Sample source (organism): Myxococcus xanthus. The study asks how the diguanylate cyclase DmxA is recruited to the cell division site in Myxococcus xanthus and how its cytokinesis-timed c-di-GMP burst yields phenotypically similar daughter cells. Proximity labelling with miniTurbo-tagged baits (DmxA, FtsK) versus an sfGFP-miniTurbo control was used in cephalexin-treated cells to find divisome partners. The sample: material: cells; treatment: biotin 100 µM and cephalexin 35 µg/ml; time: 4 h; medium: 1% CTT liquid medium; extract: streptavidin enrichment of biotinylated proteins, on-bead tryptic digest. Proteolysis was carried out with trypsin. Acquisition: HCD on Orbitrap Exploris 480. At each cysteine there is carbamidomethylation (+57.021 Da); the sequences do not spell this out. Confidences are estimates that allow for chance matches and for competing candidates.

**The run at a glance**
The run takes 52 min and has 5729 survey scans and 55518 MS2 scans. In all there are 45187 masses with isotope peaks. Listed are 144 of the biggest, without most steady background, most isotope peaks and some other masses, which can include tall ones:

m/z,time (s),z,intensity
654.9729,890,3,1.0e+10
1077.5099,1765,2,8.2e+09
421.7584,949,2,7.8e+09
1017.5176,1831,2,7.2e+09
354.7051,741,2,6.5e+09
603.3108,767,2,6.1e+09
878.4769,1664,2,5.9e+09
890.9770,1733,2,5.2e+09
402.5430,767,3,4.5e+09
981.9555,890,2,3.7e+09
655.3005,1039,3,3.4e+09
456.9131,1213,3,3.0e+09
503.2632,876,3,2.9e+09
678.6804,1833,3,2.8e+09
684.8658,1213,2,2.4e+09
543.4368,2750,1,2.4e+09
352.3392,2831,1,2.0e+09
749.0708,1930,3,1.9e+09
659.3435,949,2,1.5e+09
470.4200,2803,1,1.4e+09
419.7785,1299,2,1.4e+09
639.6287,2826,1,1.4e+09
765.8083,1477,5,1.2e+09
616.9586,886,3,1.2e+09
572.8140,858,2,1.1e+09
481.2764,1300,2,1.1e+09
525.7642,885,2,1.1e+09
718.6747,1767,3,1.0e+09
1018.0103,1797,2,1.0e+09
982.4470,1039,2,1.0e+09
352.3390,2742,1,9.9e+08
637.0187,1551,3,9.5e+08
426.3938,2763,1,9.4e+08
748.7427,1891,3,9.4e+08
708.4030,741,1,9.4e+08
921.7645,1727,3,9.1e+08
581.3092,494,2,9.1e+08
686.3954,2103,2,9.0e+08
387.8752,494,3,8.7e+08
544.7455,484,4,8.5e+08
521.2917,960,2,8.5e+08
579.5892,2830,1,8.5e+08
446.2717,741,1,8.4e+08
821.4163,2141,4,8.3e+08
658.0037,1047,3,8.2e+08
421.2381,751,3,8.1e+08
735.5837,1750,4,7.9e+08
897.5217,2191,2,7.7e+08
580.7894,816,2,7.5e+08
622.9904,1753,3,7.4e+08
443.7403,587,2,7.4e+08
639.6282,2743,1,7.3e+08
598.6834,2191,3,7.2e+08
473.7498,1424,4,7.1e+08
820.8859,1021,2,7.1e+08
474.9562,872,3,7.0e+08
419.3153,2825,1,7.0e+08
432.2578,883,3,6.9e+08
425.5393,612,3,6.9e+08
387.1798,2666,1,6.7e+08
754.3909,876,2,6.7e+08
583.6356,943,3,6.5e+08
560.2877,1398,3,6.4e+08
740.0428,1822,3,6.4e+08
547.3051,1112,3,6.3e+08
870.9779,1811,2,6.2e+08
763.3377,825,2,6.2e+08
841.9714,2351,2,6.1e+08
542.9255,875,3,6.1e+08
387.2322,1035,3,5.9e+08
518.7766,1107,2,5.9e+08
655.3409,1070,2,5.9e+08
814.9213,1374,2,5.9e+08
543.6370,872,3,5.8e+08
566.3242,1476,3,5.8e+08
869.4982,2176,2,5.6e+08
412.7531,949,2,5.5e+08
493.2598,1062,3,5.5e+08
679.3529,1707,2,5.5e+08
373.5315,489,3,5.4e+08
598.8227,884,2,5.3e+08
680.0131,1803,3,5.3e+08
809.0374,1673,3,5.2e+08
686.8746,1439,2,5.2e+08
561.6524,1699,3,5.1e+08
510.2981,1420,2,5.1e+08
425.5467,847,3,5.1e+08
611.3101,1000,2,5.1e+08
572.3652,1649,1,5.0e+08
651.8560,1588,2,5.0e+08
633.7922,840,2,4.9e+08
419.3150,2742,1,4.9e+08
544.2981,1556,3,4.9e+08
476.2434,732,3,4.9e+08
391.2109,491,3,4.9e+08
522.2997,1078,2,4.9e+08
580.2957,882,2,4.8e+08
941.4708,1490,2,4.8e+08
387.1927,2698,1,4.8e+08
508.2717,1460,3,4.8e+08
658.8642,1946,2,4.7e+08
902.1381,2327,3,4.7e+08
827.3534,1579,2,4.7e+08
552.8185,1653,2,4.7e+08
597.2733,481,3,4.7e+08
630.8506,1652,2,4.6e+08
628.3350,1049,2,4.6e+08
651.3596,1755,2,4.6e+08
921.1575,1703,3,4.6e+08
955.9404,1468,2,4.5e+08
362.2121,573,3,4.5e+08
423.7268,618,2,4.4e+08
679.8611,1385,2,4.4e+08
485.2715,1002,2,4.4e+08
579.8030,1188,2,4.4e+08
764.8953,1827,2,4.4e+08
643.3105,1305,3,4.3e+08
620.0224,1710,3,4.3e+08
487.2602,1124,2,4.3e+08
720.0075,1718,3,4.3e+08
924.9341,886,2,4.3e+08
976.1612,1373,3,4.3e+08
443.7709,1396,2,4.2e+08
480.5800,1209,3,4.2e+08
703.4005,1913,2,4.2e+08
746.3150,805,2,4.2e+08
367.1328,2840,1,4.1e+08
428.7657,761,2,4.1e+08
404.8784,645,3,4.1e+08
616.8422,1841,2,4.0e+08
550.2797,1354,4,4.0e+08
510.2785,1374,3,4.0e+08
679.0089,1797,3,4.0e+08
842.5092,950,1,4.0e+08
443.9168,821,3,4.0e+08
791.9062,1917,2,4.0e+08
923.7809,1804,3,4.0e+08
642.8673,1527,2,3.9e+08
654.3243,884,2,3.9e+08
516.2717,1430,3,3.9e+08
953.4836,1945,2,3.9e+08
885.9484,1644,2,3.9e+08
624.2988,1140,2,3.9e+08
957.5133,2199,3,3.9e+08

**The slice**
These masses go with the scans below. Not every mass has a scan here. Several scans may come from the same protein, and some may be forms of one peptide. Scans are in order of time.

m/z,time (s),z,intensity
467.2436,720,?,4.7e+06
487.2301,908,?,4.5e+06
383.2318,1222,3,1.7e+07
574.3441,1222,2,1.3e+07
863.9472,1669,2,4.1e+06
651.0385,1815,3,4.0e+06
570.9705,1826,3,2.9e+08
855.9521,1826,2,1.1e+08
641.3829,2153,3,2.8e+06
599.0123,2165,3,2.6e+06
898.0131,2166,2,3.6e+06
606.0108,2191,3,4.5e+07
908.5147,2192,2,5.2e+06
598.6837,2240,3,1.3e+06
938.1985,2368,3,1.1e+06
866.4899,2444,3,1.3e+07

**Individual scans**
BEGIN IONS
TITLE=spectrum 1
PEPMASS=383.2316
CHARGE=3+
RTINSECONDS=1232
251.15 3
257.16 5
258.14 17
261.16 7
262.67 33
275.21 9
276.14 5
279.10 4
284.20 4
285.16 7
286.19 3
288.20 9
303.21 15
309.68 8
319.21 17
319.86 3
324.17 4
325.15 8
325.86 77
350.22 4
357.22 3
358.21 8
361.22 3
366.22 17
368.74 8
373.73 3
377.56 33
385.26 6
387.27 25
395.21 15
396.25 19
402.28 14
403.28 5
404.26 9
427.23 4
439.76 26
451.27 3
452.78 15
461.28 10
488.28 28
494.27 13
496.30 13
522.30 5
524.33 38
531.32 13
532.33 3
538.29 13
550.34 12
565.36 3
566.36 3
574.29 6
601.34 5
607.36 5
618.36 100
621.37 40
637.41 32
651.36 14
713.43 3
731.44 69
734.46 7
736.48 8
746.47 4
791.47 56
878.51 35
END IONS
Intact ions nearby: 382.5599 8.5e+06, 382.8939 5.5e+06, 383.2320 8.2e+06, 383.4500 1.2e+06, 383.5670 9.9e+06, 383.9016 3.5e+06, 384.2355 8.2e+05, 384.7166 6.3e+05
Peaks accounted for:
275.21: y_2 +KK
550.34: y_4 +FQ
621.37: y_5 +A
734.46: y_6 +I
791.47: y_7 +G
396.25: y_7++
452.78: y_8++ +L
496.30: y_9++ +S
357.22: b_4
385.26: y_3-H2O
ID: GVSLGIAFQKK (0.99)

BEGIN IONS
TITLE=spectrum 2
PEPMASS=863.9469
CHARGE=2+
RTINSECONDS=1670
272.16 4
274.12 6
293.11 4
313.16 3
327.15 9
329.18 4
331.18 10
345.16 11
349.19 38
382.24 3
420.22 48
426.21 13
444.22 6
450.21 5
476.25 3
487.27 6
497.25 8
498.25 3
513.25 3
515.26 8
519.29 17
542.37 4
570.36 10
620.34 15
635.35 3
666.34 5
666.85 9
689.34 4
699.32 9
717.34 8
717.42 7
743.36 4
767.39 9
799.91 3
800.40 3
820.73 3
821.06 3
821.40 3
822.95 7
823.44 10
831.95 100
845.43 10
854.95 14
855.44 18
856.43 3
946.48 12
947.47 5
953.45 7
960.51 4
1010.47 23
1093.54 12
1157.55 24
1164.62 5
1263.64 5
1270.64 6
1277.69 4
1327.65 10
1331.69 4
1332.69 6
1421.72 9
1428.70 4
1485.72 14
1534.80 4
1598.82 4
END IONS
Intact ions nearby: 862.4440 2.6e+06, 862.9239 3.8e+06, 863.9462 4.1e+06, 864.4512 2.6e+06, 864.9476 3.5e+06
Peaks accounted for:
450.21: y_3 +M(ox)QR
767.39: y_6 +GFI
953.45: y_8 +GE
1010.47: y_9 +G
1157.55: y_10 +F
1270.64: y_11 +L
1327.65: y_12 +G
1428.70: y_13 +T
1485.72: y_14 +G
743.36: y_14++
1598.82: y_15 +L
799.91: y_15++
570.36: b_6
717.42: b_7 +F
960.51: b_10 +GGE
1277.69: b_13 +GFI
946.48: y_9-CH4SO
1093.54: y_10-CH4SO
1421.72: y_14-CH4SO
1534.80: y_15-CH4SO
382.24: b_4-H2O
542.37: a_6
831.95: prec-CH4SO++
854.95: prec-H2O++
855.44: prec-NH3++
272.16: internal LGT
329.18: internal LGTG
800.40: y_15++ 13C
ID: KLGTGLFGGEGFIM(ox)QR (0.99)

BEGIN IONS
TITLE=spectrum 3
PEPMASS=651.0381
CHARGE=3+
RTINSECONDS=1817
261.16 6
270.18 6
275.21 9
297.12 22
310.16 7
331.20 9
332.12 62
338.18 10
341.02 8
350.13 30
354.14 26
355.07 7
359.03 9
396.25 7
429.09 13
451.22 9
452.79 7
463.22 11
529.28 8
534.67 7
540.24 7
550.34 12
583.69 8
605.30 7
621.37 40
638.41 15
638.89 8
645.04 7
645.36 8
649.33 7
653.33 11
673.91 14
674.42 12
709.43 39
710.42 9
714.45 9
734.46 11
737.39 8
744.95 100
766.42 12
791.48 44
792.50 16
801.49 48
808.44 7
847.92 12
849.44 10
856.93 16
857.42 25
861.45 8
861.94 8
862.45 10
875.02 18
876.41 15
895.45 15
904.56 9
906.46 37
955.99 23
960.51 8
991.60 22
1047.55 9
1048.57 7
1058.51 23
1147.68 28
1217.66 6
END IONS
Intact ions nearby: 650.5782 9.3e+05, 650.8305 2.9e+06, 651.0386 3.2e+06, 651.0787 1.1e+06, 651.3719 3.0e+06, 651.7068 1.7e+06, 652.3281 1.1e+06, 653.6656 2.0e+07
Relative to scan 1, the neutral mass is about 803.42 Da heavier. Recurring here: that scan's y_2, y_4, y_5, y_6, y_7, y_7++ and y_8++.
Peaks accounted for:
275.21: y_2 +KK
550.34: y_4 +FQ
621.37: y_5 +A
734.46: y_6 +I
791.48: y_7 +G
396.25: y_7++
904.56: y_8 +L
452.79: y_8++
991.60: y_9 +S
1147.68: y_11 +GV
673.91: y_13++ +AK
709.43: y_14++ +A
744.95: y_15++ +A
801.49: y_16++ +L
875.02: y_17++ +F
583.69: y_17+++
350.13: b_3 +DSF
463.22: b_4 +L
605.30: b_6 +AA
861.45: b_9 +AKG
960.51: b_10 +V
1047.55: b_11 +S
1217.66: b_13 +LG
332.12: b_3-H2O
766.42: b_16-NH3++
645.04: prec-H2O+++
645.36: prec-NH3+++
261.16: internal FL
ID: DSFLAAAKGVSLGIAFQKK (0.99)
Probable second peptide in the scan: MLYELLSDYR (2+), giving y_2 338.18, y_4 540.24, y_5 653.33, y_7 895.45, y_8 1058.51

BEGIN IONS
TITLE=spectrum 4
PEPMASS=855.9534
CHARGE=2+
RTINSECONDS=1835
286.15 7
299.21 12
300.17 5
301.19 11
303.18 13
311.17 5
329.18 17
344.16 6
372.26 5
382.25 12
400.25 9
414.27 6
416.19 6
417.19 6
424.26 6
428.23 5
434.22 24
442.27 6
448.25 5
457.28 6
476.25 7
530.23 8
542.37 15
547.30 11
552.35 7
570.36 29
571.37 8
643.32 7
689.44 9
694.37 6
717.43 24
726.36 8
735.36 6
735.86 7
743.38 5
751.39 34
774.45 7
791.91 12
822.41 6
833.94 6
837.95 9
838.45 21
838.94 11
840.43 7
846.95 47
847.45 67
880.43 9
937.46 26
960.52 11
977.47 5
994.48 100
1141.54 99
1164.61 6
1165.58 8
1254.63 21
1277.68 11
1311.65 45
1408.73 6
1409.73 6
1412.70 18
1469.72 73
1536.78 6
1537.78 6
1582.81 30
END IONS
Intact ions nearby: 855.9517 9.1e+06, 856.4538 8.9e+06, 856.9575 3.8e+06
Relative to scan 2, this peptide measures about 15.99 Da lighter. Shared peaks include that scan's b_6, b_7, b_10 and b_13. Moved by the same mass: that scan's y_3 to 434.22, y_6 to 751.39, y_8 to 937.46, y_9 to 994.48, y_10 to 1141.54.
Peaks accounted for:
303.18: y_2 +QR
434.22: y_3 +M
547.30: y_4 +I
694.37: y_5 +F
751.39: y_6 +G
880.43: y_7 +E
937.46: y_8 +G
994.48: y_9 +G
1141.54: y_10 +F
1254.63: y_11 +L
1311.65: y_12 +G
1412.70: y_13 +T
1469.72: y_14 +G
735.36: y_14++
1582.81: y_15 +L
791.91: y_15++
299.21: b_3 +KLG
400.25: b_4 +T
457.28: b_5 +G
570.36: b_6 +L
717.43: b_7 +F
774.45: b_8 +G
960.52: b_10 +GE
1164.61: b_12 +GF
1277.68: b_13 +I
1408.73: b_14 +M
1536.78: b_15 +Q
286.15: y_2-NH3
417.19: y_3-NH3
726.36: y_14-H2O++
382.25: b_4-H2O
552.35: b_6-H2O
372.26: a_4
542.37: a_6
689.44: a_7
846.95: prec-H2O++
847.45: prec-NH3++
329.18: internal LGTG
735.86: y_14++ 13C
1409.73: b_14 13C
1537.78: b_15 13C
ID: KLGTGLFGGEGFIMQR (0.99)

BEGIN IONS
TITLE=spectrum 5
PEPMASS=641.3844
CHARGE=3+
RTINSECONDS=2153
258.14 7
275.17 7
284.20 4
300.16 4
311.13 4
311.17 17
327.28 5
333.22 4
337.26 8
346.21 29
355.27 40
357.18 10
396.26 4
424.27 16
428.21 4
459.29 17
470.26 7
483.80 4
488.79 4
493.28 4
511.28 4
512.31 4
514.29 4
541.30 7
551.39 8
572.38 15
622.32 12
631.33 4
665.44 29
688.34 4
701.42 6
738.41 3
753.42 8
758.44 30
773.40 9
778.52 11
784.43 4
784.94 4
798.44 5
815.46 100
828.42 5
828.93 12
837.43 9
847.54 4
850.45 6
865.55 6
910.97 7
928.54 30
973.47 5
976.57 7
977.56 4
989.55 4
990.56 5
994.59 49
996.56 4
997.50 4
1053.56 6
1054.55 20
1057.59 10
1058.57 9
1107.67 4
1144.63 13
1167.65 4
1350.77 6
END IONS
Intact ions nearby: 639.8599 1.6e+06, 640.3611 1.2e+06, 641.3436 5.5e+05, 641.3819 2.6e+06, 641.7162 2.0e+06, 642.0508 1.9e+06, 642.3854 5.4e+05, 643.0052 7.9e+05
Peaks accounted for:
275.17: y_2 +QK
346.21: y_3 +A
459.29: y_4 +I
572.38: y_5 +L
701.42: y_6 +E
758.44: y_7 +G
815.46: y_8 +G
928.54: y_9 +L
1057.59: y_10 +E
1144.63: y_11 +S
784.43: y_15++
355.27: b_3 +KII
551.39: b_5 +PV
665.44: b_6 +N
333.22: b_6++
778.52: b_7 +L
865.55: b_8 +S
994.59: b_9 +E
1107.67: b_10 +L
1350.77: b_13 +GGE
258.14: y_2-NH3
798.44: y_8-NH3
337.26: b_3-H2O
847.54: b_8-H2O
976.57: b_9-H2O
977.56: b_9-NH3
488.79: b_9-H2O++
327.28: a_3
311.17: internal PVN
357.18: internal ELGG
784.94: y_15++ 13C
ID: KIIPVNLSELGGELIAQK (0.99)

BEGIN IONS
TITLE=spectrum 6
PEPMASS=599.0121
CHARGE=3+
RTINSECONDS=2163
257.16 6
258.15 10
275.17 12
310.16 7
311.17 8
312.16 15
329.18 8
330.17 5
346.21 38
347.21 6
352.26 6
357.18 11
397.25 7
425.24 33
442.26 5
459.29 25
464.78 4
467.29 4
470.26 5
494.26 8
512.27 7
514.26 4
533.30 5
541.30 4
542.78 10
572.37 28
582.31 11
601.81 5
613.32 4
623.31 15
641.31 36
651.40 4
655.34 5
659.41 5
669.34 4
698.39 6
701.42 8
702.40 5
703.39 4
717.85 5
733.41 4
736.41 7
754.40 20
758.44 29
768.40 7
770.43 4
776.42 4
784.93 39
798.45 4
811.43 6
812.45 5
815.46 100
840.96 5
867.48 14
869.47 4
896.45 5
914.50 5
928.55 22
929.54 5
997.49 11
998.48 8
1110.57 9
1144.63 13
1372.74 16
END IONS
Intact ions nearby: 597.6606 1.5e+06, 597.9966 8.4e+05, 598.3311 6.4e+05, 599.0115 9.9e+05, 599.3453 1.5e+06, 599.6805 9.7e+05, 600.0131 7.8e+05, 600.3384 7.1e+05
Relative to scan 5, the neutral mass is about 127.12 Da lighter. The peaks in common include scan 5's y_3, y_4, y_5, y_6, y_7, y_8, y_9 and y_11. Moved by the same mass: scan 5's b_7 to 651.40 (b_6 here), b_9 to 867.48 (b_8 here).
Peaks accounted for:
275.17: y_2 +QK
346.21: y_3 +A
459.29: y_4 +I
572.37: y_5 +L
701.42: y_6 +E
758.44: y_7 +G
815.46: y_8 +G
928.55: y_9 +L
464.78: y_9++
1144.63: y_11 +SE
1372.74: y_13 +N(deam)L
736.41: y_14++ +V
784.93: y_15++ +P
651.40: b_6
867.48: b_8 +SE
257.16: y_2-H2O
258.15: y_2-NH3
329.18: y_3-NH3
442.26: y_4-NH3
798.45: y_8-NH3
776.42: y_15-NH3++
312.16: internal PVN(deam)
330.17: internal LSE
357.18: internal ELGG
425.24: internal IPVN(deam)
512.27: internal PVN(deam)LS
641.31: internal PVN(deam)LSE
ID: IIPVN(deam)LSELGGELIAQK (0.95)

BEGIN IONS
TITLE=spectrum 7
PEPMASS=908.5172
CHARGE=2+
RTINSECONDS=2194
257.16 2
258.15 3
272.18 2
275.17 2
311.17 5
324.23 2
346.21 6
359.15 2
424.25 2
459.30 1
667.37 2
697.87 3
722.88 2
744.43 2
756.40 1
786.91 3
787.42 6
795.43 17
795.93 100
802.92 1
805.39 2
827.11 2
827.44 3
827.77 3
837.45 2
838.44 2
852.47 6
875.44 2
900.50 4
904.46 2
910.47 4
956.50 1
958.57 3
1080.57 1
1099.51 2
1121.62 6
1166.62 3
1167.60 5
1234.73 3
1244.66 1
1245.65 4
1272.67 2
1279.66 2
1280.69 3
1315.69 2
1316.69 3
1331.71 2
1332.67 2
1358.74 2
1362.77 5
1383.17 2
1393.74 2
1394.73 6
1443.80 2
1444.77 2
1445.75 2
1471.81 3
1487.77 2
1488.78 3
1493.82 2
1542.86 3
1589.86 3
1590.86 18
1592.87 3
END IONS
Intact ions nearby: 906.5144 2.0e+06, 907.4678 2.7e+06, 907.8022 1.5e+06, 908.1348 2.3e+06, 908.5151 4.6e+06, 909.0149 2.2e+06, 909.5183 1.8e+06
Against scan 6, the neutral mass is about 21.01 Da heavier. Shared peaks include scan 6's y_2, y_3 and y_4. Shifted by that mass, divided by the ion's charge: that scan's y_13 to 1393.74, y_15++ to 795.43.
Peaks accounted for:
275.17: y_2 +QK
346.21: y_3 +A
459.30: y_4 +I
837.45: y_8
1166.62: y_11 +SEL
1393.74: y_13 +NL
1589.86: y_15 +PV
795.43: y_15++
324.23: b_3 +IIP
1244.66: b_12
257.16: y_2-H2O
258.15: y_2-NH3
786.91: y_15-NH3++
ID: IIPVNLSELGGELIAQK with a sodium ion in place of a proton (+21.982 Da); the site is not settled (0.90)

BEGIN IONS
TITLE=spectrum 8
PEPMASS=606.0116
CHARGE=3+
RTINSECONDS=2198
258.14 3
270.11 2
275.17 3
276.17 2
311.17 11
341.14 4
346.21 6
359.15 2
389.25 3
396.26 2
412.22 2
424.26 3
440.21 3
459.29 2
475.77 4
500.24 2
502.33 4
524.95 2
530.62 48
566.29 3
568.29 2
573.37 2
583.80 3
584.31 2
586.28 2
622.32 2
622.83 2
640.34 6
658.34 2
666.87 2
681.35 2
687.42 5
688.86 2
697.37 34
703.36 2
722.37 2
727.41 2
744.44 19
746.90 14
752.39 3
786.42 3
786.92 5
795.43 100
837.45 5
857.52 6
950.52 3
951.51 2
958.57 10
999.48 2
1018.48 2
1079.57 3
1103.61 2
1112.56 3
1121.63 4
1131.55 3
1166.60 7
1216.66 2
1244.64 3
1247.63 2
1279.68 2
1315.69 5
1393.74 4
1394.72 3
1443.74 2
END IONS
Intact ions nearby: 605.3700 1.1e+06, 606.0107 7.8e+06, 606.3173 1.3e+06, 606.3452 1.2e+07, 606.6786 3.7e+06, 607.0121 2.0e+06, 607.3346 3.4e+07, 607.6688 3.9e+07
Same neutral mass as scan 7, in a different charge state and at about the same time. Recurring here: that scan's b_12, y_2, y_3, y_4, y_8, y_11, y_13 and y_15++.
Peaks accounted for:
275.17: y_2 +QK
346.21: y_3 +A
459.29: y_4 +I
837.45: y_8
950.52: y_9 +L
475.77: y_9++
1079.57: y_10 +E
1166.60: y_11 +S
583.80: y_11++
1279.68: y_12 +L
640.34: y_12++
1393.74: y_13 +N
697.37: y_13++
746.90: y_14++ +V
795.43: y_15++ +P
530.62: y_15+++
1244.64: b_12
258.14: y_2-NH3
688.86: y_13-NH3++
786.42: y_15-H2O++
786.92: y_15-NH3++
311.17: internal PVN
ID: IIPVNLSELGGELIAQK and a sodium ion in place of a proton (+21.982 Da), position not fixed by the fragments (0.90)

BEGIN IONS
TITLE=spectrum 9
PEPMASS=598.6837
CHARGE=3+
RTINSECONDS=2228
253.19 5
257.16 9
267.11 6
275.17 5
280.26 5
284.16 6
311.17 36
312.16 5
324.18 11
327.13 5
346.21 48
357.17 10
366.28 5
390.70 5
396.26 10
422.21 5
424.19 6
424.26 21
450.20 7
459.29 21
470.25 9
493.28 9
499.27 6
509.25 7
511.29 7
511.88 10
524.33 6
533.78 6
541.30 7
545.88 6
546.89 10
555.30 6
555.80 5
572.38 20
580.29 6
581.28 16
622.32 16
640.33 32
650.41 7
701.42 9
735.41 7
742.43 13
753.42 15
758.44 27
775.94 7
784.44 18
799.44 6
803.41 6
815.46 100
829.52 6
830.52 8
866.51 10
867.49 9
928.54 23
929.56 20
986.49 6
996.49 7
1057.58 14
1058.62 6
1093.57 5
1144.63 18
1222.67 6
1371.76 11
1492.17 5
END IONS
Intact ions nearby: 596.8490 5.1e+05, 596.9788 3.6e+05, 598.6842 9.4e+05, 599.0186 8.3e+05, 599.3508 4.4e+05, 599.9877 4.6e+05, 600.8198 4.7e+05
Against scan 6, this peptide measures about 0.99 Da lighter. The peaks in common include scan 6's y_3, y_4, y_5, y_6, y_7, y_8, y_9 and y_11. Shifted by that mass, divided by the ion's charge: that scan's b_6 to 650.41, b_8 to 866.51, y_13 to 1371.76, y_15++ to 784.44.
Peaks accounted for:
275.17: y_2 +QK
346.21: y_3 +A
459.29: y_4 +I
572.38: y_5 +L
701.42: y_6 +E
758.44: y_7 +G
815.46: y_8 +G
928.54: y_9 +L
1057.58: y_10 +E
1144.63: y_11 +S
1371.76: y_13 +NL
784.44: y_15++ +PV
650.41: b_6
866.51: b_8 +SE
1222.67: b_12
257.16: y_2-H2O
775.94: y_15-NH3++
311.17: internal PVN
357.17: internal ELGG
424.26: internal IPVN
511.29: internal PVNLS
640.33: internal PVNLSE
ID: IIPVNLSELGGELIAQK (0.99)

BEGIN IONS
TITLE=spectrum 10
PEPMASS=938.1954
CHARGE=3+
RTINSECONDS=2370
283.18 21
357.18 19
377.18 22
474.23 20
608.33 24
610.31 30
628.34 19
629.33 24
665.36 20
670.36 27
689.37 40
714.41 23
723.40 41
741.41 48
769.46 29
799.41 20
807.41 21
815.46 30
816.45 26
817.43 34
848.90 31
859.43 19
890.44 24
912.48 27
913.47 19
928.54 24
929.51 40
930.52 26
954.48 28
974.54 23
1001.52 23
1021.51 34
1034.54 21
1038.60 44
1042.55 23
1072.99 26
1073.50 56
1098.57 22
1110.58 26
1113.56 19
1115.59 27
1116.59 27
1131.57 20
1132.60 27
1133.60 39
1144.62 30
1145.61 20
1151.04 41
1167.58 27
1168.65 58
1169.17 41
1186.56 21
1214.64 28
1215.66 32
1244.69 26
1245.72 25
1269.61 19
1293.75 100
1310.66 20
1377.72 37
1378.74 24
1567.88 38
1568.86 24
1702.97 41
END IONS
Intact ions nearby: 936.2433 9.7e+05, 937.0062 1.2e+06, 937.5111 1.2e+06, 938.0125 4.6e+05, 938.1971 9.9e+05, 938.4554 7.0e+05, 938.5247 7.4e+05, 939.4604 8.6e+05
Peaks accounted for:
815.46: y_8
928.54: y_9 +L
1144.62: y_11 +SE
1567.88: y_15
1038.60: y_20++
1168.65: y_22++ +PY
890.44: b_9
1244.69: b_12 +KII
741.41: y_7-NH3
1001.52: b_10-NH3
ID: VSFAAPYPGKIIPVNLSELGGELIAQK picked at isotope +1 (0.90)

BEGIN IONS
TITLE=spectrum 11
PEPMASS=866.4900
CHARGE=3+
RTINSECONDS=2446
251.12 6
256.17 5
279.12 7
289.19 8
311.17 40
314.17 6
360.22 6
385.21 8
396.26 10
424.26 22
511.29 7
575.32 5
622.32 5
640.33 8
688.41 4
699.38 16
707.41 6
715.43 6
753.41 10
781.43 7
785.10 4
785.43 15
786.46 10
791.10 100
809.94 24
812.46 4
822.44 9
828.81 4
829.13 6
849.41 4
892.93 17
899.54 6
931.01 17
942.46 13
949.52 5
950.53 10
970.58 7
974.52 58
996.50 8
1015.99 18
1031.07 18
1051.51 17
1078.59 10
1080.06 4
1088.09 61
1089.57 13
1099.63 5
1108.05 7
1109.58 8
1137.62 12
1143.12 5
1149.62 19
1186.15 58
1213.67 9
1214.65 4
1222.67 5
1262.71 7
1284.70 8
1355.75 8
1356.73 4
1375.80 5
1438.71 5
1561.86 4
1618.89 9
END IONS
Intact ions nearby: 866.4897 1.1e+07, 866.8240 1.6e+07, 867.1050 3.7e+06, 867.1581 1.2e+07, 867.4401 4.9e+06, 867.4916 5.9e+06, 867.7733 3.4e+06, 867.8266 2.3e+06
Relative to scan 9, this peptide measures about 803.42 Da heavier. Shared peaks include that scan's b_12. Moved by the same mass: that scan's y_2 to 1078.59 (y_10 here), y_3 to 1149.62 (y_11 here), y_4 to 1262.71 (y_12 here), y_5 to 1375.80 (y_13 here), y_7 to 1561.86 (y_15 here).
Peaks accounted for:
289.19: y_3 +AAK
360.22: y_4 +A
707.41: y_7 +SFL
822.44: y_8 +D
950.53: y_9 +K
1078.59: y_10 +Q
1149.62: y_11 +A
575.32: y_11++
1262.71: y_12 +I
1375.80: y_13 +L
688.41: y_13++
1561.86: y_15 +GE
781.43: y_15++
1618.89: y_16 +G
809.94: y_16++
931.01: y_18++ +EL
974.52: y_19++ +S
1031.07: y_20++ +L
1088.09: y_21++ +N
1137.62: y_22++ +V
1186.15: y_23++ +P
791.10: y_23+++
1222.67: b_12
256.17: internal LAA
311.17: internal PVN
424.26: internal IPVN
511.29: internal PVNLS
640.33: internal PVNLSE
ID: IIPVNLSELGGELIAQKDSFLAAAK (0.99)
Probable second peptide in the scan: FMVAANEAIAGWLLAR (2+), giving b_2 279.12, y_6 715.43, y_8 899.54, y_9 970.58, y_10 1099.63, y_11 1213.67, y_12 1284.70, y_13 1355.75

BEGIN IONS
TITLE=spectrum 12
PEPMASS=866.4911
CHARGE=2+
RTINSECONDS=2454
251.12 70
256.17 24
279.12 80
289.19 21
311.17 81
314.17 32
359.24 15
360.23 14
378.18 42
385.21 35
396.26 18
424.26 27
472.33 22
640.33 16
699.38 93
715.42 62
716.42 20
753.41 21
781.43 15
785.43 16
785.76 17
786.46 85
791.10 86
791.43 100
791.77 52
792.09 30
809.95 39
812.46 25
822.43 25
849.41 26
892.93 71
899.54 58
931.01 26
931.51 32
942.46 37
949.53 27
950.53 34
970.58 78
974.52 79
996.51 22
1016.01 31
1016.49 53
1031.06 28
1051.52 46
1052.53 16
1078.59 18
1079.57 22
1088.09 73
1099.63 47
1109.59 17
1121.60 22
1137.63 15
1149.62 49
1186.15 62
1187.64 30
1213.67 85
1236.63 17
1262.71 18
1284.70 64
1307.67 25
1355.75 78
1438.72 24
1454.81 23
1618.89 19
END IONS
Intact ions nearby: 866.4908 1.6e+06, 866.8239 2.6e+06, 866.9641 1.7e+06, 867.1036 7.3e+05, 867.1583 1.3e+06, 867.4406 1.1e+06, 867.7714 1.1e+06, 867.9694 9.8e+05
Relative to scan 11, this peptide measures about 865.48 Da lighter. The two peak together, so the shorter may have broken off the longer in the ion source. Shared peaks include that scan's y_8, y_9, y_10, y_11, y_12, y_15++, y_16 and y_16++.
Peaks accounted for:
289.19: y_3 +AAK
360.23: y_4 +A
822.43: y_8
950.53: y_9 +K
1078.59: y_10 +Q
1149.62: y_11 +A
1262.71: y_12 +I
781.43: y_15++ +GEL
1618.89: y_16 +G
809.95: y_16++
ID: LGGELIAQKDSFLAAAK (0.90)

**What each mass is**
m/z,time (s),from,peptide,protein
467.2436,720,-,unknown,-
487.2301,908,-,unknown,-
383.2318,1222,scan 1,GVSLGIAFQKK,TIGR00266 family protein (Q1DF90)
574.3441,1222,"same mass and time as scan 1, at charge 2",GVSLGIAFQKK,TIGR00266 family protein (Q1DF90)
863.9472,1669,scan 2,KLGTGLFGGEGFIM(ox)QR,TIGR00266 family protein (Q1DF90)
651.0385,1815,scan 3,DSFLAAAKGVSLGIAFQKK,TIGR00266 family protein (Q1DF90)
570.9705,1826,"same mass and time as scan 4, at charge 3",KLGTGLFGGEGFIMQR,TIGR00266 family protein (Q1DF90)
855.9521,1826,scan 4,KLGTGLFGGEGFIMQR,TIGR00266 family protein (Q1DF90)
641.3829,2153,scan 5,KIIPVNLSELGGELIAQK,TIGR00266 family protein (Q1DF90)
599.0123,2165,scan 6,IIPVN(deam)LSELGGELIAQK,TIGR00266 family protein (Q1DF90)
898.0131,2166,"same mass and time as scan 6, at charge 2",IIPVN(deam)LSELGGELIAQK,TIGR00266 family protein (Q1DF90)
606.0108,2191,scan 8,IIPVNLSELGGELIAQK with a sodium ion in place of a proton (+21.982 Da) (unlocalised),TIGR00266 family protein (Q1DF90)
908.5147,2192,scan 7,IIPVNLSELGGELIAQK + a sodium ion in place of a proton (+21.982 Da) (site open),TIGR00266 family protein (Q1DF90)
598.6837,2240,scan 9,IIPVNLSELGGELIAQK,TIGR00266 family protein (Q1DF90)
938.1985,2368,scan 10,VSFAAPYPGKIIPVNLSELGGELIAQK picked at isotope +1,TIGR00266 family protein (Q1DF90)
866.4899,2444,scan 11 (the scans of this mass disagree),IIPVNLSELGGELIAQKDSFLAAAK,TIGR00266 family protein (Q1DF90)

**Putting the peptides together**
- Scans 1, 2, 3, 4, 5, 6, 7, 8, 9, 10, 11 and 12: 8 peptides of TIGR00266 family protein (MXAN_0412, Q1DF90). These scans cover residues 92-152 of its 265 residues.